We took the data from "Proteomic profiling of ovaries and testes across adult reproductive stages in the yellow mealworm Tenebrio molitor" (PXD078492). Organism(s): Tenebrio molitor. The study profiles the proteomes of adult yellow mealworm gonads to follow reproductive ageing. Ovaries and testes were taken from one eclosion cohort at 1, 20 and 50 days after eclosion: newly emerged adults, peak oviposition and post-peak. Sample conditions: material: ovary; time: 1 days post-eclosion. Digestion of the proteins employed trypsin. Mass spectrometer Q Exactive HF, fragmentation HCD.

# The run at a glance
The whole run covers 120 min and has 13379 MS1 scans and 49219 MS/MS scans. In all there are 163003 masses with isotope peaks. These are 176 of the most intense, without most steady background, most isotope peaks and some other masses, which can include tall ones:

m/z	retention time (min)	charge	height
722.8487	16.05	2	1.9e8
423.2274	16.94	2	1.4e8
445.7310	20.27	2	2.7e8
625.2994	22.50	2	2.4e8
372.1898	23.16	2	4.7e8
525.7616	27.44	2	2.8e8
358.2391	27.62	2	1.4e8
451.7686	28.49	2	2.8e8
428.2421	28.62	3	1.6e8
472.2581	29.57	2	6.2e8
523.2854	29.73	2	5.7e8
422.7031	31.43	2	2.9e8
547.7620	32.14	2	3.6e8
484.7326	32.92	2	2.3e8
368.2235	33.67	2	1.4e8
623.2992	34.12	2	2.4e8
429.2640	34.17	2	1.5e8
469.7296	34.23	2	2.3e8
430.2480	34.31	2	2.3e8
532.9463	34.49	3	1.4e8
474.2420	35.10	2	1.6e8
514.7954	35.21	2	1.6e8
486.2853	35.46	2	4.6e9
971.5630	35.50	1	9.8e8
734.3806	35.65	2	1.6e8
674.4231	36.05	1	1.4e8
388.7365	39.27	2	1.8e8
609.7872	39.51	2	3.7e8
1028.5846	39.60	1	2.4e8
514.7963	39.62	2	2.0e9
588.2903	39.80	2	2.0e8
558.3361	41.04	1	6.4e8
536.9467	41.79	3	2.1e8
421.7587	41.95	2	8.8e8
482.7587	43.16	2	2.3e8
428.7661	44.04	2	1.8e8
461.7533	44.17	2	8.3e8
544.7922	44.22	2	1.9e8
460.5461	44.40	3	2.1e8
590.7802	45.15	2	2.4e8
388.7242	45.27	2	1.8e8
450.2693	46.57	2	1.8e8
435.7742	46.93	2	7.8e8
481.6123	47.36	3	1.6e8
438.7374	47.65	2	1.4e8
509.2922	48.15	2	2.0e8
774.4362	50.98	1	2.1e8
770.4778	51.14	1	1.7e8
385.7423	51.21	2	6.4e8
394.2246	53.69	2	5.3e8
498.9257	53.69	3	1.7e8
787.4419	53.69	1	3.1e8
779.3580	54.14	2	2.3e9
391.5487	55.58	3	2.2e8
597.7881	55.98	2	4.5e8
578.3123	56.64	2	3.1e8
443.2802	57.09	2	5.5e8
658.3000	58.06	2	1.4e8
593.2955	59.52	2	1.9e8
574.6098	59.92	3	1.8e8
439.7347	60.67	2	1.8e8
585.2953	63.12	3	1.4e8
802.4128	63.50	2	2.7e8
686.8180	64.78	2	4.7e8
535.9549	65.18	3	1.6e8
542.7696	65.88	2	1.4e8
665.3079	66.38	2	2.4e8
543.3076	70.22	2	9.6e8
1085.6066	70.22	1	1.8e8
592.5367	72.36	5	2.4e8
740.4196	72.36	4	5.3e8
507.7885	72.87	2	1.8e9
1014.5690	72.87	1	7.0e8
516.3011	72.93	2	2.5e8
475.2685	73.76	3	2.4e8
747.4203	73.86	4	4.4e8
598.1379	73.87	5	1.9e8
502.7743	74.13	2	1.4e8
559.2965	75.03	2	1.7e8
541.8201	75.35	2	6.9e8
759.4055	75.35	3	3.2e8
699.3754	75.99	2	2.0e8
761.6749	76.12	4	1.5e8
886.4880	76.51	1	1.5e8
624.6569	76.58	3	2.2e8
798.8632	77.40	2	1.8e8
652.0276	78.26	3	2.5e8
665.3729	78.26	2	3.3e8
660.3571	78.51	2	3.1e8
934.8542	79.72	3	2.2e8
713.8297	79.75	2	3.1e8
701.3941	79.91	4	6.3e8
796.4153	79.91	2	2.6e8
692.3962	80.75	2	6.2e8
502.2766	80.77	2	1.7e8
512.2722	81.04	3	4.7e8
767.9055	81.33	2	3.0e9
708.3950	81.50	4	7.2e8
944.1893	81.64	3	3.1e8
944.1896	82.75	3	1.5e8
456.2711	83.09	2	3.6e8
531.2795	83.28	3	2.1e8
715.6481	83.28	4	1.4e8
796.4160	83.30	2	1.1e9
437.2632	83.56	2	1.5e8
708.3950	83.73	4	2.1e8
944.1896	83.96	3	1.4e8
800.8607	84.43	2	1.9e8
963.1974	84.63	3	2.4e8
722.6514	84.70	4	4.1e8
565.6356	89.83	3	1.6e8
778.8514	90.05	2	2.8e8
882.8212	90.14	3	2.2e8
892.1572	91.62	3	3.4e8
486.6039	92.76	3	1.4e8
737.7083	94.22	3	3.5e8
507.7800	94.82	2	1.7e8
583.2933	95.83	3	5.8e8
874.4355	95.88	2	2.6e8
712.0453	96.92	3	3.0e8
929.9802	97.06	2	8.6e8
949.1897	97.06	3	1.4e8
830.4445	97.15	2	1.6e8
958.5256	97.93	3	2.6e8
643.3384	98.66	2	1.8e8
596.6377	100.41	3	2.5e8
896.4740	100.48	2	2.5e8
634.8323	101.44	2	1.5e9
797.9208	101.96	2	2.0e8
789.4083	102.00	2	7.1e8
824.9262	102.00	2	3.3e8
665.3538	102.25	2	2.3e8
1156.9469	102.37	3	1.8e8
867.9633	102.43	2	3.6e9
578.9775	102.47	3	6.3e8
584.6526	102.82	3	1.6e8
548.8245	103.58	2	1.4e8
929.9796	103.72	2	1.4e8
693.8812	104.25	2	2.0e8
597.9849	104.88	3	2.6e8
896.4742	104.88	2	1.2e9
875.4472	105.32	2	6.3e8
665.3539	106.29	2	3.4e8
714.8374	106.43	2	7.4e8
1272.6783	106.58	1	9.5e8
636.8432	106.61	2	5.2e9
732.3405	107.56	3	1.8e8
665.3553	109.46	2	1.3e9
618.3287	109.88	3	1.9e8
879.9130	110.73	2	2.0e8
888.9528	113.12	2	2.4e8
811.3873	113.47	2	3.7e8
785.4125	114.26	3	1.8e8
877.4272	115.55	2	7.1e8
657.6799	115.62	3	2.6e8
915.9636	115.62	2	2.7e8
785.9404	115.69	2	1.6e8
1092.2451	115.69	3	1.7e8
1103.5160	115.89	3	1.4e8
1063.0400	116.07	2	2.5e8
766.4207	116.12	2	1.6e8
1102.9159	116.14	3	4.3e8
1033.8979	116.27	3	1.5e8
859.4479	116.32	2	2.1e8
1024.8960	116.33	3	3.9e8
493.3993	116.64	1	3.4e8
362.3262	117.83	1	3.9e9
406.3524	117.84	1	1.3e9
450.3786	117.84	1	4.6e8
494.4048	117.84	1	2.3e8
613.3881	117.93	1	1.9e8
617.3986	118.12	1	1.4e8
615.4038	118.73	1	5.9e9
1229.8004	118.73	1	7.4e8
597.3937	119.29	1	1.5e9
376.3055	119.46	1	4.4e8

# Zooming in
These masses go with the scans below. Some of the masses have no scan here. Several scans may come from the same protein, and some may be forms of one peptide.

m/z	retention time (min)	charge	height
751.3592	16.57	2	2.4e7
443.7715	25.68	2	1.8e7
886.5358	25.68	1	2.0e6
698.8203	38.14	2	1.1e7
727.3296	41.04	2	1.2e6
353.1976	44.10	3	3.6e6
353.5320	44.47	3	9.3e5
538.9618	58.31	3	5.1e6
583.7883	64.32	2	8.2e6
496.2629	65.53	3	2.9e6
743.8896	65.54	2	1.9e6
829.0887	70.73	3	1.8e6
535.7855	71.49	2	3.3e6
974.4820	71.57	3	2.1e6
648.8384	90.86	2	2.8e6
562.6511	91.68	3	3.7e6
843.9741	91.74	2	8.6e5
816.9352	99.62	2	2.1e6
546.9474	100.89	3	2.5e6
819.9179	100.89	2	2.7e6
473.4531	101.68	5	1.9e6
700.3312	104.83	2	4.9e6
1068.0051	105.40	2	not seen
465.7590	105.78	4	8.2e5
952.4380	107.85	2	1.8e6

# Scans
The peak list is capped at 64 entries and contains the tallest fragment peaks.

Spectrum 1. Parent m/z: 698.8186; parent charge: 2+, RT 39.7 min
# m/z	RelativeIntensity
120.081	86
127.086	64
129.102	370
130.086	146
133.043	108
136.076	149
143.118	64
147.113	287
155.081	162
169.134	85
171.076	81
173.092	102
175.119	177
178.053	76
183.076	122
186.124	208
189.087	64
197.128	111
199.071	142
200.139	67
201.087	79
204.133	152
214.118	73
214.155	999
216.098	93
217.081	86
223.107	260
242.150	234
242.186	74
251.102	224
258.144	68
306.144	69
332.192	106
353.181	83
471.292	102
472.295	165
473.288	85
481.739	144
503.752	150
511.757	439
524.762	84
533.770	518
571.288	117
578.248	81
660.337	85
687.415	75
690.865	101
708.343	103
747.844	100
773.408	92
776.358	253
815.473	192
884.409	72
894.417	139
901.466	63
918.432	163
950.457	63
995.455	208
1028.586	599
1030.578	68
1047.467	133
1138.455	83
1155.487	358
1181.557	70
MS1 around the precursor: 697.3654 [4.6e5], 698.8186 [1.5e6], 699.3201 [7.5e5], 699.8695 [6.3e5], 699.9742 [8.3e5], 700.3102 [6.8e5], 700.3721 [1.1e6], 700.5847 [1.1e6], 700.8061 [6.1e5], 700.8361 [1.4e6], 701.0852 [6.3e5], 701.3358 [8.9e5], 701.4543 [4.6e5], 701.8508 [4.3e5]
Candidate peptides: {"SYVESADNNEIR": "highly likely"}
Protein: Myotrophin (GEV33_012037, A0A8J6L9C2)
Annotation: 223.107: a2; 251.102: b2; 175.119: y1; 918.432: y8; 136.076: immonium Y; 1047.467: y9

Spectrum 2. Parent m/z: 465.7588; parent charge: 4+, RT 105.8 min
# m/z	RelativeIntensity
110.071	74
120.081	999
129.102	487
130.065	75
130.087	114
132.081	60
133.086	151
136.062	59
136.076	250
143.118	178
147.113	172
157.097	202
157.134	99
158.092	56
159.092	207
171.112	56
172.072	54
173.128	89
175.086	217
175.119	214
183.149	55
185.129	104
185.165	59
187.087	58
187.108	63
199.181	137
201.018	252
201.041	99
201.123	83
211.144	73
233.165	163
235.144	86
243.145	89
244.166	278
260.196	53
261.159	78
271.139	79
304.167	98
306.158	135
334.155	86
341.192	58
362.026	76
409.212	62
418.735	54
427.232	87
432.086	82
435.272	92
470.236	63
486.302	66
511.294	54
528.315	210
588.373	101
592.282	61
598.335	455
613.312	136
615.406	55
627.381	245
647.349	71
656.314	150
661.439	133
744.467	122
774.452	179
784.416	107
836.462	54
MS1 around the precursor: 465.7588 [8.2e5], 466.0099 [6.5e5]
Candidate peptides: {"DKHGITAILAAIWEGHK": "highly likely"}
Protein: Myotrophin (GEV33_012037, A0A8J6L9C2)
Annotation: 129.102: y1-H2O; 159.092: immonium W; 147.113: y1; 656.314: y5; 130.087: y1-NH3; 110.071: immonium H; 470.236: y4; 341.192: y3; 418.735: b8²⁺; 836.462: b8

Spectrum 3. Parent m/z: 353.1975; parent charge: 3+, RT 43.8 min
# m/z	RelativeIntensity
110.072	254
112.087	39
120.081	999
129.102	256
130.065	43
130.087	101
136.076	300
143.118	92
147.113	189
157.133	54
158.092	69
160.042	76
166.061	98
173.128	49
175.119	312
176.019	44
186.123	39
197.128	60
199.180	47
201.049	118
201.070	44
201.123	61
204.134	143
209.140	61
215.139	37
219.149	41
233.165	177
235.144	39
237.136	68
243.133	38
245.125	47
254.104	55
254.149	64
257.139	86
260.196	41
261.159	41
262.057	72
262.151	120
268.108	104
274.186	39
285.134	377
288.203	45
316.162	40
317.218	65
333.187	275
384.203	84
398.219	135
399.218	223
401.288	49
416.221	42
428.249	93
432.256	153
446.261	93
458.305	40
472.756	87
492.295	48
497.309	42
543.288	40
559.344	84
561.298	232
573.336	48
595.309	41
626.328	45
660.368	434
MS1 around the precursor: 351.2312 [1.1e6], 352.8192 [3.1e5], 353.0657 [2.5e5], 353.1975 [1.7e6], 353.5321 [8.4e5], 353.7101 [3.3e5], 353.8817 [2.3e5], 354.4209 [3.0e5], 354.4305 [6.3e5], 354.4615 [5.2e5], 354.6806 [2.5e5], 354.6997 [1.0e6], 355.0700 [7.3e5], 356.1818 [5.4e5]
Candidate peptides: {"LFHVEVASR": "almost certain"}
Protein: Signal transducing adapter molecule 1 (GEV33_007307, A0A8J6LB78)
Annotation: 120.081: immonium F; 660.368: y6; 285.134: int FH; 175.119: y1; 333.187: y3; 110.072: immonium H; 561.298: y5; 399.218: y7²⁺; 233.165: a2; 432.256: y4; 398.219: b3; 262.151: y2; 472.756: y8²⁺; 257.139: int FH-CO; 384.203: int FHV; 158.092: y1-NH3; 237.136: int HV; 209.140: int HV-CO; 245.125: y2-NH3; 626.328: b5; 261.159: b2; 543.288: y5-H2O; 316.162: y3-NH3; 112.087: immonium R-NH3

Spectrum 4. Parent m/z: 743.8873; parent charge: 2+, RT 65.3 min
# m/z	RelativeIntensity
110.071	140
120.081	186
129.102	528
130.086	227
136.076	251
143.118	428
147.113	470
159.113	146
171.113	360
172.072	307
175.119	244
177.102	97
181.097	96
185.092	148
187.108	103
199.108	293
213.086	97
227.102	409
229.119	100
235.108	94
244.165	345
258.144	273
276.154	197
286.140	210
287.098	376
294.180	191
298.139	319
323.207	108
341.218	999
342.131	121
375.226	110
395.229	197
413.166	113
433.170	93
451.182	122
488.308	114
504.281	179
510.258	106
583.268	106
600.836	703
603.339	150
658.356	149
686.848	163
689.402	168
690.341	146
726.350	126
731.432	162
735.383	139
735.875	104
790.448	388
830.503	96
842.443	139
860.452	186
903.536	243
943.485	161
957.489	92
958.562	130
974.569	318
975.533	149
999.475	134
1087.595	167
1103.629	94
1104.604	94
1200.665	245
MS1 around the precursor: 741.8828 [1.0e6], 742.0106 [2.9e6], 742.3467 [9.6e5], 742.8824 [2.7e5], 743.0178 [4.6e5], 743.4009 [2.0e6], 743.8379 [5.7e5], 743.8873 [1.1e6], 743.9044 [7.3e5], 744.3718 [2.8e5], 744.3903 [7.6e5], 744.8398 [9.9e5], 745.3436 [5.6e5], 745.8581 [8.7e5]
Candidate peptides: {"NGDLEQVKDIVEK": "highly likely"}
Protein: Myotrophin (GEV33_012037, A0A8J6L9C2)
Annotation: 600.836: y10²⁺; 129.102: y1-H2O; 147.113: y1; 287.098: b3; 172.072: b2; 258.144: y2-H2O; 1200.665: y10; 130.086: y1-NH3; 276.154: y2; 1087.595: y9; 731.432: y6; 603.339: y5; 658.356: y11²⁺; 735.383: prec-NH3²⁺; 999.475: b9; 958.562: y8; 488.308: y4; 375.226: y3; 830.503: y7
Further peaks fit a co-eluting peptide: GLDPEALTGKYPPK (2+, m/z 743.40): 171.113: b2; 244.165: y2; 286.140: b3; 341.218: y3; 504.281: y4; 583.268: b6; 689.402: y6; 790.448: y7; 974.569: y9

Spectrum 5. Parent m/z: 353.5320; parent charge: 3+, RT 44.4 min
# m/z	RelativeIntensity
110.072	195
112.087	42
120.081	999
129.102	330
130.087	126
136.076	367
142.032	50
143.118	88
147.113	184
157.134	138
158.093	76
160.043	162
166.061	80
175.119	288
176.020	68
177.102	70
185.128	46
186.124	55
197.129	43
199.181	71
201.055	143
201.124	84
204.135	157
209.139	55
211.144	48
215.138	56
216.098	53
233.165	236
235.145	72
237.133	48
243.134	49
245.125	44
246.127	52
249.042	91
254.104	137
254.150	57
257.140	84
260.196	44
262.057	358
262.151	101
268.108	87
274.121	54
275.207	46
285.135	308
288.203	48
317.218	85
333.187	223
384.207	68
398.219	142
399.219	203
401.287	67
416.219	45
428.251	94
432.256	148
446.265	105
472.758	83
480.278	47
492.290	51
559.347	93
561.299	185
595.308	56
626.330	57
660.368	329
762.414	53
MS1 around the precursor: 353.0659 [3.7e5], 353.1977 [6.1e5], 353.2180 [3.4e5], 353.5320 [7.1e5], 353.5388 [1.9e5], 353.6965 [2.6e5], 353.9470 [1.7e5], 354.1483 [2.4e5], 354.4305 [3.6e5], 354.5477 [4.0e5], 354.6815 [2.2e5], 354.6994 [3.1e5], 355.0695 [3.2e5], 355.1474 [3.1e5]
Candidate peptides: {"LFHVEVASR picked at isotope +1": "almost certain"}
Protein: Signal transducing adapter molecule 1 (GEV33_007307, A0A8J6LB78)
Annotation: 120.081: immonium F; 660.368: y6; 285.135: int FH; 175.119: y1; 233.165: a2; 333.187: y3; 399.219: y7²⁺; 110.072: immonium H; 561.299: y5; 432.256: y4; 398.219: b3; 262.151: y2; 257.140: int FH-CO; 158.093: y1-NH3; 626.330: b5; 209.139: int HV-CO; 237.133: int HV; 245.125: y2-NH3; 112.087: immonium R-NH3

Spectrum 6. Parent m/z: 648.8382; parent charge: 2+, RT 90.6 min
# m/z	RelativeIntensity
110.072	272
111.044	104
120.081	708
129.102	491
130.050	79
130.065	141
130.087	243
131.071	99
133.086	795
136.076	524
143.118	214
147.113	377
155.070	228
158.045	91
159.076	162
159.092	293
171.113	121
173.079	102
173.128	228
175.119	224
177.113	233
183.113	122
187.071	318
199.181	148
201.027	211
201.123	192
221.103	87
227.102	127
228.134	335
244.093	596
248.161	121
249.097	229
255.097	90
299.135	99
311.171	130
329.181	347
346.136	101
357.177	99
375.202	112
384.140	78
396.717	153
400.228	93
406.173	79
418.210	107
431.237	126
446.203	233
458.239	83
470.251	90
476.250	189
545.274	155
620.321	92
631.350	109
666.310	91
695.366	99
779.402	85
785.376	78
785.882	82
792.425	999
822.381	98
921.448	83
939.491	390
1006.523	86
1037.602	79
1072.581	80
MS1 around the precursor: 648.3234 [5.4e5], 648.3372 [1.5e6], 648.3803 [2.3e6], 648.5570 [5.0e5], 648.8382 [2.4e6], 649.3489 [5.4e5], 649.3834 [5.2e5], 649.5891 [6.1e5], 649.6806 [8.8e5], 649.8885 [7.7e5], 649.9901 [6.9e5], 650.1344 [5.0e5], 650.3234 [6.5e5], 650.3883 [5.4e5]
Candidate peptides: {"GEGLFPSNFVTK picked at isotope +1": "almost certain"}
Protein: Signal transducing adapter molecule 1 (GEV33_007307, A0A8J6LB78)
Annotation: 792.425: y7; 120.081: immonium F; 244.093: b3; 129.102: y1-H2O; 939.491: y8; 147.113: y1; 329.181: a4; 187.071: b2; 130.087: y1-NH3; 446.203: int FPSN; 159.076: a2; 545.274: int PSNFV; 396.717: y7²⁺; 248.161: y2; 299.135: int PSN; 357.177: b4; 695.366: y6; 470.251: y8²⁺

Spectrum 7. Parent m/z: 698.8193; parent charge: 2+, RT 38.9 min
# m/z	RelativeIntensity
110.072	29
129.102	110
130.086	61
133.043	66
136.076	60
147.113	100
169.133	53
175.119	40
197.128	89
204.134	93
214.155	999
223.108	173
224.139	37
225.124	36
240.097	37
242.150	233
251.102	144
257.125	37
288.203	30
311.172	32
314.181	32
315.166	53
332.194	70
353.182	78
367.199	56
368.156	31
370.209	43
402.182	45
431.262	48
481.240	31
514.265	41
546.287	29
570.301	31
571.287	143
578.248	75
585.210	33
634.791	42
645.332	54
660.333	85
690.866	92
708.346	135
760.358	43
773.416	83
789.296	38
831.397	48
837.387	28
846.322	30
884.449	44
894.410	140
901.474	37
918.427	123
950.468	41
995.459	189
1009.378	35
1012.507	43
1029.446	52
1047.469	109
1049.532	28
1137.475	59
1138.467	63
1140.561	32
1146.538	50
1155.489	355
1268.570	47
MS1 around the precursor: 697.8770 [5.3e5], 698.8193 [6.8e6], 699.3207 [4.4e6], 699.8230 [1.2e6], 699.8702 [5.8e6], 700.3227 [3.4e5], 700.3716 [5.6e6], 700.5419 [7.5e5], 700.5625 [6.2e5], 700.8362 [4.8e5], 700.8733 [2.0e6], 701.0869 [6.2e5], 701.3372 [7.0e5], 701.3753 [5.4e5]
Same precursor as scan 1. The peaks in common include scan 1's b2, y1, y8 and y9.
Candidate peptides: {"SYVESADNNEIR": "almost certain"}
Protein: Myotrophin (GEV33_012037, A0A8J6L9C2)
Annotation: 223.108: a2; 251.102: b2; 918.427: y8; 1047.469: y9; 136.076: immonium Y; 645.332: y5; 1146.538: y10; 831.397: y7; 760.358: y6; 514.265: y4-NH3; 175.119: y1; 288.203: y2

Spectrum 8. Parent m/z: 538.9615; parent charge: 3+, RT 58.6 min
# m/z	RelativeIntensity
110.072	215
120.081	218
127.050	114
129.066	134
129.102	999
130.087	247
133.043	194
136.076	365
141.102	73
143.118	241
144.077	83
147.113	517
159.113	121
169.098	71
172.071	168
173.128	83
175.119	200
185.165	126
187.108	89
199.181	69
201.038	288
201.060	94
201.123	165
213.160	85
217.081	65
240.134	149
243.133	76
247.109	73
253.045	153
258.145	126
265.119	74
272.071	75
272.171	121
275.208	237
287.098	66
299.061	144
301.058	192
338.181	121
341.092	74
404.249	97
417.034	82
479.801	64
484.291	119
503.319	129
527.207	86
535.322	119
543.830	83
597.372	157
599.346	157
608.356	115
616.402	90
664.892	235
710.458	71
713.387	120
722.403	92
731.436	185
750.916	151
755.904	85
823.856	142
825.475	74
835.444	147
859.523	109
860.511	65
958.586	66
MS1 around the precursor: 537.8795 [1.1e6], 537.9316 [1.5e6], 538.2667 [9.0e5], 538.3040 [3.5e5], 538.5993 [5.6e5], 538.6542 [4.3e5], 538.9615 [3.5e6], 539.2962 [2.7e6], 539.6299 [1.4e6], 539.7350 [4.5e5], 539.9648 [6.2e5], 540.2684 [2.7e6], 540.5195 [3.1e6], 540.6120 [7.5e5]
Compared with scan 4, the neutral mass is about 128.10 Da heavier. The peaks in common include that scan's b2, b3 and y1. Moved by the same mass: that scan's y2 to 404.249 (y3 here), y3 to 503.319 (y4 here), y4 to 616.402 (y5 here), y5 to 731.436 (y6 here), y6 to 859.523 (y7 here).
Candidate peptides: {"NGDLEQVKDIVEKK": "almost certain"}
Protein: Myotrophin (GEV33_012037, A0A8J6L9C2)
Annotation: 129.102: y1-H2O; 147.113: y1; 130.087: y1-NH3; 275.208: y2; 664.892: y11²⁺; 731.436: y6; 172.071: b2; 599.346: y10-H2O²⁺; 750.916: y13²⁺; 503.319: y4; 535.322: y9-NH3²⁺; 608.356: y10²⁺; 859.523: y7; 404.249: y3; 722.403: y12²⁺; 616.402: y5; 543.830: y9²⁺; 144.077: a2; 958.586: y8; 287.098: b3; 479.801: y8²⁺

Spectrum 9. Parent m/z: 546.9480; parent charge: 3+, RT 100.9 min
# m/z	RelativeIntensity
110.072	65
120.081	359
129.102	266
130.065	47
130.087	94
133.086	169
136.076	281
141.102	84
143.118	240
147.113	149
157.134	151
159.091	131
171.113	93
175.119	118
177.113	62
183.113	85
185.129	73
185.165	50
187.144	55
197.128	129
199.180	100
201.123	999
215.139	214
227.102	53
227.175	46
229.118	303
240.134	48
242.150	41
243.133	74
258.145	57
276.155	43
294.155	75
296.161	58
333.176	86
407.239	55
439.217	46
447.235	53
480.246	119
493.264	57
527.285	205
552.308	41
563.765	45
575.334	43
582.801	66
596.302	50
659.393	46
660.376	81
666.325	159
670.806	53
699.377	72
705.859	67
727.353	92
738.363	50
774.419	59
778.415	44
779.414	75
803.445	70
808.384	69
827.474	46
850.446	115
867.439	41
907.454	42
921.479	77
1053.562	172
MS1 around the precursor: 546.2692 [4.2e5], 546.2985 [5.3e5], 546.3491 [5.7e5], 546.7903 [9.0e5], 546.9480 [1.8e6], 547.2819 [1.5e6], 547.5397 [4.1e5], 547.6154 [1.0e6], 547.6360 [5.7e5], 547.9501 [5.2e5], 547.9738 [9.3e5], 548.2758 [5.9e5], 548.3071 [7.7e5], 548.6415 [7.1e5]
Candidate peptides: {"DLDLEPEKFLYEK": "almost certain"}
Protein: Signal transducing adapter molecule 1 (GEV33_007307, A0A8J6LB78)
Annotation: 201.123: a2; 120.081: immonium F; 229.118: b2; 136.076: immonium Y; 129.102: y1-H2O; 215.139: int LE-CO; 527.285: y8²⁺; 1053.562: y8; 147.113: y1; 130.087: y1-NH3; 243.133: int LE; 699.377: y5; 705.859: y11²⁺; 582.801: y9-H2O²⁺; 258.145: y2-H2O; 227.102: int EP; 738.363: b12-NH3²⁺; 439.217: y3; 827.474: y6; 778.415: int PEKFLY; 276.155: y2; 552.308: y4

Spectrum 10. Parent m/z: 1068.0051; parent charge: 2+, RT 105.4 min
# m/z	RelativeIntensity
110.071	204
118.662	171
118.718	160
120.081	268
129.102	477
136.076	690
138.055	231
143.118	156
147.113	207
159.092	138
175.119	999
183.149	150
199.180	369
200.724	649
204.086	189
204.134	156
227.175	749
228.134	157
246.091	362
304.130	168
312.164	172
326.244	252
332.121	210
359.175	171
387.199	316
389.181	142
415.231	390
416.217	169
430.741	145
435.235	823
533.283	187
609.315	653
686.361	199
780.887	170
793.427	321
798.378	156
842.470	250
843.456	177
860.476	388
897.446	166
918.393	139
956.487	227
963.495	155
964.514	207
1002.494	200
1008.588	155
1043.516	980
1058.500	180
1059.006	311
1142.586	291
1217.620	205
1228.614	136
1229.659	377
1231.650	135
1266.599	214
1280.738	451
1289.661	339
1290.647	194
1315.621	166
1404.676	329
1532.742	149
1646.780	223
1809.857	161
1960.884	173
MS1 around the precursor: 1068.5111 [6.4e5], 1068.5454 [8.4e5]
Candidate peptides: {"MNLSEEVDLEDFVARPDR": "highly likely"}
Protein: 26S proteasome regulatory subunit 6B (GEV33_008856, A0A8J6LHS5)
Annotation: 175.119: y1; 609.315: y10²⁺; 860.476: y7; 246.091: b2; 387.199: y3; 1059.006: prec-H2O²⁺; 120.081: immonium F; 842.470: y7-H2O; 1217.620: y10; 1002.494: y17²⁺; 843.456: y7-NH3; 1960.884: b17; 359.175: b3; 780.887: y13²⁺; 1315.621: y11-NH3; 918.393: b8

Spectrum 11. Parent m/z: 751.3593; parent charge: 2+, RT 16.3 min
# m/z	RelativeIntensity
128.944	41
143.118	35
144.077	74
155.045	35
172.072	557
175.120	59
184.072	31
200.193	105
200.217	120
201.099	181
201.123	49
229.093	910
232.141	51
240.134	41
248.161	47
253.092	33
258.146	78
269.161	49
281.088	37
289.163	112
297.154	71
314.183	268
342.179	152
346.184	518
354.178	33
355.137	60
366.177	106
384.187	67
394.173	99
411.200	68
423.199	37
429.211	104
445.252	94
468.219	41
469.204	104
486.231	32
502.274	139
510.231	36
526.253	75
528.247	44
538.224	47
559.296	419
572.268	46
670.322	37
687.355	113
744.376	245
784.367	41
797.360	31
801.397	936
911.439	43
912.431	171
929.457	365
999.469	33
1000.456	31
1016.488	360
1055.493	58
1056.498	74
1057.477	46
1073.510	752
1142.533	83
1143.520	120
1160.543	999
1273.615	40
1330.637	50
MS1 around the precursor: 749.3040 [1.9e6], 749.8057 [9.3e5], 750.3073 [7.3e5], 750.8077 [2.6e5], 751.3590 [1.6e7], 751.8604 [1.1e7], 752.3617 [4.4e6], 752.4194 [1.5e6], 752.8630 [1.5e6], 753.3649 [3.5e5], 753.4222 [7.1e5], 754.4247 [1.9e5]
Candidate peptides: unknown

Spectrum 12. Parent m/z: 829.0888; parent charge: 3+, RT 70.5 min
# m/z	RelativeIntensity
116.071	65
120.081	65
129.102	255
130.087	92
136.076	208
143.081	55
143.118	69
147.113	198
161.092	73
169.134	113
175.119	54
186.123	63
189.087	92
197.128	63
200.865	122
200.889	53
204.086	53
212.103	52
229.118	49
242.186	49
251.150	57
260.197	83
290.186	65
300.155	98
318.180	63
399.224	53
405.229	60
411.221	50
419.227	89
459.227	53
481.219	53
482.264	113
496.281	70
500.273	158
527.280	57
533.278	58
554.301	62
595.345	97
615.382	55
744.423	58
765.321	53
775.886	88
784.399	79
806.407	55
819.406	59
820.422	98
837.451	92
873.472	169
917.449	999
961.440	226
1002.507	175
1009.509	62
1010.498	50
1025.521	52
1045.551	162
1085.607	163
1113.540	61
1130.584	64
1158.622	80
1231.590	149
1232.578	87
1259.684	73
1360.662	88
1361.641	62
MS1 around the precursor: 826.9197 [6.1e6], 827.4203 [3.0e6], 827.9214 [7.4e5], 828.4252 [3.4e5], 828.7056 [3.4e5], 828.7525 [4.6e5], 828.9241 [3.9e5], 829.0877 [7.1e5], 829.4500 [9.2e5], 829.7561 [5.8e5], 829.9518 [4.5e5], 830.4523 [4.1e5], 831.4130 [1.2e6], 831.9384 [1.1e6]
Candidate peptides: {"STPVSKDPNVVETQEEENQILK picked at isotope +1": "highly likely"}
Protein: Signal transducing adapter molecule 1 (GEV33_007307, A0A8J6LB78)
Annotation: 129.102: y1-H2O; 147.113: y1; 1002.507: y8; 873.472: y7; 130.087: y1-NH3; 189.087: b2; 1360.662: y11; 260.197: y2; 161.092: a2; 1130.584: y9; 1113.540: y9-NH3; 744.423: y6; 527.280: int PVSKD; 615.382: y5; 806.407: b15²⁺; 1025.521: b10; 242.186: y2-H2O

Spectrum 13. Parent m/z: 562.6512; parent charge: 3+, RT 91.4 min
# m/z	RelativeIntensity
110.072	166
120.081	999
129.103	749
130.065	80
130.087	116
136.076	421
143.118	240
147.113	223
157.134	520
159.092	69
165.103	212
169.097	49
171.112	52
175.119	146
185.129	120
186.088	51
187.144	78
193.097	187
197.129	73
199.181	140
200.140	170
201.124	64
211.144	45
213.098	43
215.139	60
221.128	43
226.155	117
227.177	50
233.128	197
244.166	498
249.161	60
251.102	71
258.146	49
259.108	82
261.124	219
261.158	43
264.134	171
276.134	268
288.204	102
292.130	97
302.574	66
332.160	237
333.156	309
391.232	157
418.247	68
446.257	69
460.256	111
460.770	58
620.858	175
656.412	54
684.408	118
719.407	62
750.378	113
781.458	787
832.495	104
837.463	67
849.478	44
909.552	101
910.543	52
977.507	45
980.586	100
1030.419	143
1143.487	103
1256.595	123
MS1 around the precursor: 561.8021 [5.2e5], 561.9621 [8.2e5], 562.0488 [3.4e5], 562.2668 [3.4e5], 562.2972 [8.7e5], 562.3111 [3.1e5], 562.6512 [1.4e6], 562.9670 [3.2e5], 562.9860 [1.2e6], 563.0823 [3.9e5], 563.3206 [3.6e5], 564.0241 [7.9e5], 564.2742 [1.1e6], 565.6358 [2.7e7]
Candidate peptides: {"FQGIPYAKPPIGELR": "about even", "FQGIPYAKPPLGELR": "about even"}
The I/L forms fit the peaks equally well.
Protein: PI-PLC Y-box domain-containing protein (GEV33_013659, A0A8J6L6C8)
Annotation for the first candidate: 120.081: immonium F; 781.458: y7; 136.076: immonium Y; 333.156: b3; 276.134: b2; 332.160: int PYA; 620.858: y11²⁺; 391.232: y7²⁺; 175.119: y1; 684.408: y6; 460.256: int PYAK; 288.204: y2; 909.552: y8; 980.586: y9; 259.108: b2-NH3

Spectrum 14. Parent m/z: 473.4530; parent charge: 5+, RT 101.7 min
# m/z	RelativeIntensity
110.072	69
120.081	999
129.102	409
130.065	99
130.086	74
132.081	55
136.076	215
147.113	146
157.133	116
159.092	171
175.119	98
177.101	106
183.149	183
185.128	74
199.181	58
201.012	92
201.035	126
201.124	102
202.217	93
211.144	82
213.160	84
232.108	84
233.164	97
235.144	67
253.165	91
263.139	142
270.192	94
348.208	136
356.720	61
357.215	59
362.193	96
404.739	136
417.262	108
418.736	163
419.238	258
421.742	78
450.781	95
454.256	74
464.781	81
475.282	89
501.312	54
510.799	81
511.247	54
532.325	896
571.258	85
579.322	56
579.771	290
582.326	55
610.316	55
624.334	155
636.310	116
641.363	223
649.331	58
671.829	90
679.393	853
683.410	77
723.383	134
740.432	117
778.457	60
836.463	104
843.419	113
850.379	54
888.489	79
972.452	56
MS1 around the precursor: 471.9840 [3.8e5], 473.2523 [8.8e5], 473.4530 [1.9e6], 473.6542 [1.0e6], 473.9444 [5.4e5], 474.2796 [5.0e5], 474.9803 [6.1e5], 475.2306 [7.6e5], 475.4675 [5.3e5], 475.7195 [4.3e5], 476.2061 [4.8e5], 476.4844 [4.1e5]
Candidate peptides: {"DKHGITAILAAIWEGHKDC(cam)VK picked at isotope +1": "almost certain"}
Protein: Myotrophin (GEV33_012037, A0A8J6L9C2)
Annotation: 129.102: y1-H2O; 579.771: y9²⁺; 419.238: b8²⁺ isotope; 159.092: immonium W; 418.736: b8²⁺; 147.113: y1; 723.383: b7; 636.310: y10²⁺; 843.419: y7; 836.463: b8; 362.193: b7²⁺; 671.829: y11²⁺; 475.282: b9²⁺; 571.258: y9-NH3²⁺; 510.799: b10²⁺; 130.086: y1-NH3; 110.072: immonium H; 649.331: y5; 972.452: y8

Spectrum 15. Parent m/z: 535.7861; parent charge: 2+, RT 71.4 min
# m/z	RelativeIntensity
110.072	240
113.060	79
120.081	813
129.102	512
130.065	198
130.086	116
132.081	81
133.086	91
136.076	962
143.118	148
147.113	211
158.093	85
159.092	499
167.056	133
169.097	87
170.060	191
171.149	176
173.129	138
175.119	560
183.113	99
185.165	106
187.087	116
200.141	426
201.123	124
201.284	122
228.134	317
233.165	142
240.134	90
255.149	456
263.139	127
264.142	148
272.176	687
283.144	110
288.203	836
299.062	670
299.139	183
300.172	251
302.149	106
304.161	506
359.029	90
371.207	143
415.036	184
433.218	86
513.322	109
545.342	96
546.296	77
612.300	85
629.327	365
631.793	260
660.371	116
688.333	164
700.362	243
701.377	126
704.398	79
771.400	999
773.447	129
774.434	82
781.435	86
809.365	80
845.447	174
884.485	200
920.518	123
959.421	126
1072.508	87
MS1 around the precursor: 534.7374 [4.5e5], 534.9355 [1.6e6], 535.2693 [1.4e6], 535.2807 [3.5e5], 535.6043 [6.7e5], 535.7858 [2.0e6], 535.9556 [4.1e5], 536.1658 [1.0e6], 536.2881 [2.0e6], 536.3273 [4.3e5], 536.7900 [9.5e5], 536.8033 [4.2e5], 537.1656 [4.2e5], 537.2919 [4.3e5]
Candidate peptides: {"WLAAPEDIR": "almost certain"}
Protein: Importin N-terminal domain-containing protein (GEV33_007780, A0A8J6HHQ7)
Annotation: 771.400: y7; 288.203: y2; 272.176: a2; 175.119: y1; 159.092: immonium W; 629.327: y5; 300.172: b2; 700.362: y6; 884.485: y8; 371.207: b3; 240.134: int AAP; 612.300: y5-NH3; 158.093: y1-NH3
Further peaks fit a co-eluting peptide: YYGGNQFIDKIER (3+, m/z 534.94): 304.161: y2; 545.342: y4; 660.371: y5; 773.447: y6; 920.518: y7

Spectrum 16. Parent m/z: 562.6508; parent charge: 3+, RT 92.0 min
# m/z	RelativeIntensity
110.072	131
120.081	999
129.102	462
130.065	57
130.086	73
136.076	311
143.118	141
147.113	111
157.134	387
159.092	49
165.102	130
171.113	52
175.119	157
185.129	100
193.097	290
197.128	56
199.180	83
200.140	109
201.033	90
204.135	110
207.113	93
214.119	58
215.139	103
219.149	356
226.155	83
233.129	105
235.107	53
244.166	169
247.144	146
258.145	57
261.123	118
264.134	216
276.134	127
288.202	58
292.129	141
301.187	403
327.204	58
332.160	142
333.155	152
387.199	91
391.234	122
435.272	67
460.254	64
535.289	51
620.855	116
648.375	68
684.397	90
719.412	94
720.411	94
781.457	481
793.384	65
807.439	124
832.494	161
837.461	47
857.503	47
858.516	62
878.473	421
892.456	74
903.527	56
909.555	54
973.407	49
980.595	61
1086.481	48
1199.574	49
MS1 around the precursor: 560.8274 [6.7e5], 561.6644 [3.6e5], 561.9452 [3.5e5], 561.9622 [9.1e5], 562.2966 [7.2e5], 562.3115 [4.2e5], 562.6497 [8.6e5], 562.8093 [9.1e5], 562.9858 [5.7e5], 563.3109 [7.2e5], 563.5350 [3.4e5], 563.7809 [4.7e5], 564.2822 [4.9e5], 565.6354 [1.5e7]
Candidate peptides: {"FQGIPYAKPPIGELR": "about even", "FQGIPYAKPPLGELR": "about even"}
The I/L forms fit the peaks equally well.
Protein: PI-PLC Y-box domain-containing protein (GEV33_013659, A0A8J6L6C8)
Annotation for the first candidate: 120.081: immonium F; 781.457: y7; 136.076: immonium Y; 175.119: y1; 333.155: b3; 332.160: int PYA; 276.134: b2; 391.234: y7²⁺; 620.855: y11²⁺; 684.397: y6; 460.254: int PYAK; 980.595: y9; 288.202: y2; 909.555: y8

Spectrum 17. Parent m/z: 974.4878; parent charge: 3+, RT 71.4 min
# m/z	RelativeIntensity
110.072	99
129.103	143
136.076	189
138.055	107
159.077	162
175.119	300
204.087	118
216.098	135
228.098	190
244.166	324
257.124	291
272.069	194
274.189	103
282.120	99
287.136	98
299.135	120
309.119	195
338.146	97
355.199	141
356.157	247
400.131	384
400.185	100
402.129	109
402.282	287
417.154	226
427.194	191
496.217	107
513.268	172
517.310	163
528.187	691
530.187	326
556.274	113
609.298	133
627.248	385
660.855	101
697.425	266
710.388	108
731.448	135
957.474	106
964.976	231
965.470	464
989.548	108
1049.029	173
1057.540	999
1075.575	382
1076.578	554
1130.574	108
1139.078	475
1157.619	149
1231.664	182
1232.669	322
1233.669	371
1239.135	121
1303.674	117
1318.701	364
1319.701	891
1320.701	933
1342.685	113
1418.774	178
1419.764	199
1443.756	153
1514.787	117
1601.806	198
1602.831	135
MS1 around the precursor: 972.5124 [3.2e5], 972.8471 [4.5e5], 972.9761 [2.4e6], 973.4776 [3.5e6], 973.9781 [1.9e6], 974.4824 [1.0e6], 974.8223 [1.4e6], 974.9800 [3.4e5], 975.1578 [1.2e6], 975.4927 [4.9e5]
Candidate peptides: {"SASAGASLYPSTNLSATNASANSTPVKEPK": "highly likely"}
Protein: Signal transducing adapter molecule 1 (GEV33_007307, A0A8J6LB78)
Annotation: 1057.540: y21²⁺; 1139.078: y22²⁺; 244.166: y2; 697.425: y6; 356.157: b5-H2O; 1601.806: y16; 427.194: b6-H2O; 228.098: b3-H2O; 136.076: immonium Y; 1049.029: y21-NH3²⁺; 513.268: int PSTNL; 159.077: b2; 1443.756: y14; 1157.619: y11; 129.103: y1-H2O; 355.199: y3-H2O; 216.098: int SAG; 1239.135: y24²⁺; 299.135: b4-H2O; 1514.787: y15; 1342.685: y13; 1130.574: y22-NH3²⁺; 400.185: int PSTN; 287.136: int ATN

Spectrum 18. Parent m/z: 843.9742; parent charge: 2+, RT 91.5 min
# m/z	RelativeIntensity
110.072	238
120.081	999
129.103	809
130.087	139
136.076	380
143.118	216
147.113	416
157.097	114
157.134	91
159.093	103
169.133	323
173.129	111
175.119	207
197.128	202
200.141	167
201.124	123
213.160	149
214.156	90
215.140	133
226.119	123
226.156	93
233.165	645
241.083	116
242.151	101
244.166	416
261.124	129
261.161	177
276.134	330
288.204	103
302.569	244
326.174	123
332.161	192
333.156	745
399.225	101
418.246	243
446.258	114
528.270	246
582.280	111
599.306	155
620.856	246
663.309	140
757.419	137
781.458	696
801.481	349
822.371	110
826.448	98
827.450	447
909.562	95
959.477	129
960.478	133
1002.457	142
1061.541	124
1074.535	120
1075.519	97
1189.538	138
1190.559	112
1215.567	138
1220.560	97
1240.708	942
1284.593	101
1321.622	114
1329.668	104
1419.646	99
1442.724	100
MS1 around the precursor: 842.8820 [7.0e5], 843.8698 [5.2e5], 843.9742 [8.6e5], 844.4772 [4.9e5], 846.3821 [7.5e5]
Candidate peptides: {"FQGIPYAKPPIGELR picked at isotope +1": "about even", "FQGIPYAKPPLGELR picked at isotope +1": "about even"}
The I/L forms fit the peaks equally well.
Protein: PI-PLC Y-box domain-containing protein (GEV33_013659, A0A8J6L6C8)
Annotation for the first candidate: 120.081: immonium F; 1240.708: y11; 333.156: b3; 781.458: y7; 136.076: immonium Y; 276.134: b2; 620.856: y11²⁺; 175.119: y1; 332.161: int PYA; 288.204: y2; 909.562: y8

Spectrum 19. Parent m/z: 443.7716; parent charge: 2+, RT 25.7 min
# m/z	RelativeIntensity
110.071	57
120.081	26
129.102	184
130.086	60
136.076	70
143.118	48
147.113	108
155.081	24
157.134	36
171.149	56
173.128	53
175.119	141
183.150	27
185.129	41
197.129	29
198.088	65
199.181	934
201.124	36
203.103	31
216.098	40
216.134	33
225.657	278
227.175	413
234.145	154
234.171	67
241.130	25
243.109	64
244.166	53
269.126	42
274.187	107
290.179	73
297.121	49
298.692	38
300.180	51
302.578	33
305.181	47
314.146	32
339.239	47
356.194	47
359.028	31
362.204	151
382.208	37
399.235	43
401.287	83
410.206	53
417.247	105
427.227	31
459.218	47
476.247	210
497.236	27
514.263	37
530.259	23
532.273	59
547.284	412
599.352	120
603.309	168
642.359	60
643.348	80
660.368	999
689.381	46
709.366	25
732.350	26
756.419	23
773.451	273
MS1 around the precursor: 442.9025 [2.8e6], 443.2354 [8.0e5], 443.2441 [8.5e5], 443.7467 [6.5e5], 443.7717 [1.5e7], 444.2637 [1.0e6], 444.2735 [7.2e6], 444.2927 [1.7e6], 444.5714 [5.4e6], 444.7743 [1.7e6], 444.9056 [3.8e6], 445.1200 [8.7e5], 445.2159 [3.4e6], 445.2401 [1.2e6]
Candidate peptides: {"ILLANGASK": "almost certain"}
Protein: Myotrophin (GEV33_012037, A0A8J6L9C2)
Annotation: 660.368: y7; 199.181: a2; 227.175: b2; 547.284: y6; 773.451: y8; 476.247: y5; 129.102: y1-H2O; 234.145: y2; 362.204: y4; 147.113: y1; 643.348: y7-NH3; 198.088: int GAS-H2O; 243.109: int ANG; 642.359: y7-H2O; 130.086: y1-NH3; 305.181: y3; 459.218: y5-NH3; 356.194: int LANG; 185.129: int LA; 216.098: int GAS; 157.134: int LA-CO; 216.134: y2-H2O; 314.146: int ANGA; 756.419: y8-NH3; 530.259: y6-NH3

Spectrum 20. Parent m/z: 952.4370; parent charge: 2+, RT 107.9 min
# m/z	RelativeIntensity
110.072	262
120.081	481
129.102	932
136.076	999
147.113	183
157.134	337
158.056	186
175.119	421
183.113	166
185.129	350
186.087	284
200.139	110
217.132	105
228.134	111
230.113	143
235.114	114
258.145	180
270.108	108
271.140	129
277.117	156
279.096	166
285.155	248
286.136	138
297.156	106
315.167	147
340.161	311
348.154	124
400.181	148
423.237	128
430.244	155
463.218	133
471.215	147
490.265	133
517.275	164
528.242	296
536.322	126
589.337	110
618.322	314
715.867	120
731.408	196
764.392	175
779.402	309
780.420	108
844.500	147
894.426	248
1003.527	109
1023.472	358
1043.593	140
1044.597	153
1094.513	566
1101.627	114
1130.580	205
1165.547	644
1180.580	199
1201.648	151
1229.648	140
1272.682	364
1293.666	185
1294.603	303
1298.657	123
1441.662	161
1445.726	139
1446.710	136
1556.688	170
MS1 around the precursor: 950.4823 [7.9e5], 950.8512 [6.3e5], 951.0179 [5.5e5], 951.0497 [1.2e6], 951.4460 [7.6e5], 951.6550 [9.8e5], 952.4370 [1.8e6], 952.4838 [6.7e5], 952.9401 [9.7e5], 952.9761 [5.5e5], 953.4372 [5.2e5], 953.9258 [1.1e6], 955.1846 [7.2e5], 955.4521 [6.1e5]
Candidate peptides: {"ALYDFEAAEDNELTFR": "almost certain"}
Protein: Signal transducing adapter molecule 1 (GEV33_007307, A0A8J6LB78)
Annotation: 136.076: immonium Y; 1165.547: y10; 1094.513: y9; 120.081: immonium F; 175.119: y1; 1023.472: y8; 185.129: b2; 157.134: a2; 779.402: y6; 1294.603: y11; 894.426: y7; 1556.688: y13; 1441.662: y12; 463.218: b4; 423.237: y3; 536.322: y4; 348.154: int FEA

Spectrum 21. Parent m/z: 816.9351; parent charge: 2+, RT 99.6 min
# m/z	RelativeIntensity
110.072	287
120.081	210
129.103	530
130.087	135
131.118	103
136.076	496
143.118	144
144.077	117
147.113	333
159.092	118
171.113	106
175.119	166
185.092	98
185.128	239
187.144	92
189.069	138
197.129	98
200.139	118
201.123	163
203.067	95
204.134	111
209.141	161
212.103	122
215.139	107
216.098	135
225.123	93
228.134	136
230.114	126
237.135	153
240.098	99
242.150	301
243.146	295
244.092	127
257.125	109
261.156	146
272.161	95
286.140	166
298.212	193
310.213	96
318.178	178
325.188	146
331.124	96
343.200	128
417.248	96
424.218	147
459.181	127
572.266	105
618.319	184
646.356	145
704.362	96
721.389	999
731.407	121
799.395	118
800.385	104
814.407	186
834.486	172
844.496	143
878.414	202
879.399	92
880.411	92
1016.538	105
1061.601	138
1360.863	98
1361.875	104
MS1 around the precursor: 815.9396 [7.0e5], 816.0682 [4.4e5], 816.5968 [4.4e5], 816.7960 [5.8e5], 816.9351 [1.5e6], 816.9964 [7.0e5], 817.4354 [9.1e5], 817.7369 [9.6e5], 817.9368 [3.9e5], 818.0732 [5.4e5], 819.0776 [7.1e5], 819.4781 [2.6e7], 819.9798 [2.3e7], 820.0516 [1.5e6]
Candidate peptides: {"SDQQLNLIPSLYNK": "almost certain"}
Protein: Signal transducing adapter molecule 1 (GEV33_007307, A0A8J6LB78)
Annotation: 721.389: y6; 129.103: y1-H2O; 136.076: immonium Y; 147.113: y1; 243.146: y2-H2O; 834.486: y7; 424.218: y3; 261.156: y2; 1061.601: y9; 130.087: y1-NH3; 459.181: b4; 799.395: b7; 572.266: b5; 704.362: y6-NH3; 331.124: b3; 203.067: b2

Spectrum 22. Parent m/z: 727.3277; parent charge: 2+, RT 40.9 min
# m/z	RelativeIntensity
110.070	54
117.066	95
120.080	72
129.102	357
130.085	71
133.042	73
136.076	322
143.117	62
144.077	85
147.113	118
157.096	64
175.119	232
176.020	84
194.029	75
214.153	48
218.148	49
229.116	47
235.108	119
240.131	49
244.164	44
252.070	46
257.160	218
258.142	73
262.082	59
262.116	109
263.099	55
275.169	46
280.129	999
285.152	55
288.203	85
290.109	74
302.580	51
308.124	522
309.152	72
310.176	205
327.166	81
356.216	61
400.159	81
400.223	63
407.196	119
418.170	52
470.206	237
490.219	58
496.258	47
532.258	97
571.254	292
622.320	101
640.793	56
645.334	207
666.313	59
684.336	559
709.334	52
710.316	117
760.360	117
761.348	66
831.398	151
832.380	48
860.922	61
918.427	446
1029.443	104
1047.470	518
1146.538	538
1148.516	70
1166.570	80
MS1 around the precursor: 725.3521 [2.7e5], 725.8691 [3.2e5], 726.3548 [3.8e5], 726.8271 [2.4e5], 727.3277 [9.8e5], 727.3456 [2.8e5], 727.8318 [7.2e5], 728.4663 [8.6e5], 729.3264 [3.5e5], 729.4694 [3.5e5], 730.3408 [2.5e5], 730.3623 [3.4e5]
Candidate peptides: {"(cam)-SYVESADNNEIR": "less likely"}
Protein: Myotrophin (GEV33_012037, A0A8J6L9C2), if the peptide is right
Annotation: 280.129: a2; 1146.538: y10; 308.124: b2; 1047.470: y9; 918.427: y8; 136.076: immonium Y; 175.119: y1; 645.334: y5; 831.398: y7; 407.196: b3; 760.360: y6; 117.066: a1; 288.203: y2; 400.223: y3-NH3

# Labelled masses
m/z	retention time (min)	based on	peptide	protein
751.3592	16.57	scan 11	no label	-
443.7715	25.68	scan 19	ILLANGASK	Myotrophin (A0A8J6L9C2)
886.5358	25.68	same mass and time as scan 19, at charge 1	ILLANGASK	Myotrophin (A0A8J6L9C2)
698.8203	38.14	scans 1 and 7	SYVESADNNEIR	Myotrophin (A0A8J6L9C2)
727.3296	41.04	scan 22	(cam)-SYVESADNNEIR (only a guess)	Myotrophin (A0A8J6L9C2), if the peptide is right
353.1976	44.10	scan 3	LFHVEVASR	Signal transducing adapter molecule 1 (A0A8J6LB78)
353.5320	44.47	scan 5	LFHVEVASR picked at isotope +1	Signal transducing adapter molecule 1 (A0A8J6LB78)
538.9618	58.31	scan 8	NGDLEQVKDIVEKK	Myotrophin (A0A8J6L9C2)
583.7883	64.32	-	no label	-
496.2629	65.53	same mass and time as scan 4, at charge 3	NGDLEQVKDIVEK	Myotrophin (A0A8J6L9C2)
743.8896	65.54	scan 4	NGDLEQVKDIVEK	Myotrophin (A0A8J6L9C2)
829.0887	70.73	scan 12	STPVSKDPNVVETQEEENQILK picked at isotope +1	Signal transducing adapter molecule 1 (A0A8J6LB78)
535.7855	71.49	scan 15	WLAAPEDIR	Importin N-terminal domain-containing protein (A0A8J6HHQ7)
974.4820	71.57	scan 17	SASAGASLYPSTNLSATNASANSTPVKEPK	Signal transducing adapter molecule 1 (A0A8J6LB78)
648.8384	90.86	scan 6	GEGLFPSNFVTK picked at isotope +1	Signal transducing adapter molecule 1 (A0A8J6LB78)
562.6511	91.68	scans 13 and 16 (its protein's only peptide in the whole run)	FQGIPYAKPPIGELR (I or L uncertain)	PI-PLC Y-box domain-containing protein (A0A8J6L6C8) (rests on one peptide)
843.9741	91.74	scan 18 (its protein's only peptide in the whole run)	FQGIPYAKPPIGELR picked at isotope +1 (I or L uncertain)	PI-PLC Y-box domain-containing protein (A0A8J6L6C8) (rests on one peptide)
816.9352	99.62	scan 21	SDQQLNLIPSLYNK	Signal transducing adapter molecule 1 (A0A8J6LB78)
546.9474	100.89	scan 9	DLDLEPEKFLYEK	Signal transducing adapter molecule 1 (A0A8J6LB78)
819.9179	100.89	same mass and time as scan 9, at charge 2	DLDLEPEKFLYEK	Signal transducing adapter molecule 1 (A0A8J6LB78)
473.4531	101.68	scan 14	DKHGITAILAAIWEGHKDC(cam)VK picked at isotope +1	Myotrophin (A0A8J6L9C2)
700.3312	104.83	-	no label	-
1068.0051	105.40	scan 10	MNLSEEVDLEDFVARPDR	26S proteasome regulatory subunit 6B (A0A8J6LHS5)
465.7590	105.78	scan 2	DKHGITAILAAIWEGHK	Myotrophin (A0A8J6L9C2)
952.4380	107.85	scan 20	ALYDFEAAEDNELTFR	Signal transducing adapter molecule 1 (A0A8J6LB78)

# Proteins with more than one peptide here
- Scans 1, 2, 4, 7, 8, 14 and 19: 6 peptides of Myotrophin (GEV33_012037, A0A8J6L9C2). These scans cover residues 10-23, 63-92 and 101-112 of its 116 residues. Scan 22 may belong here too.
- Scans 3, 5, 6, 9, 12, 17, 20 and 21: 7 peptides of Signal transducing adapter molecule 1 (GEV33_007307, A0A8J6LB78). These scans cover residues 40-48, 83-96, 130-151, 166-195, 199-214 and 237-261 of its 452 residues.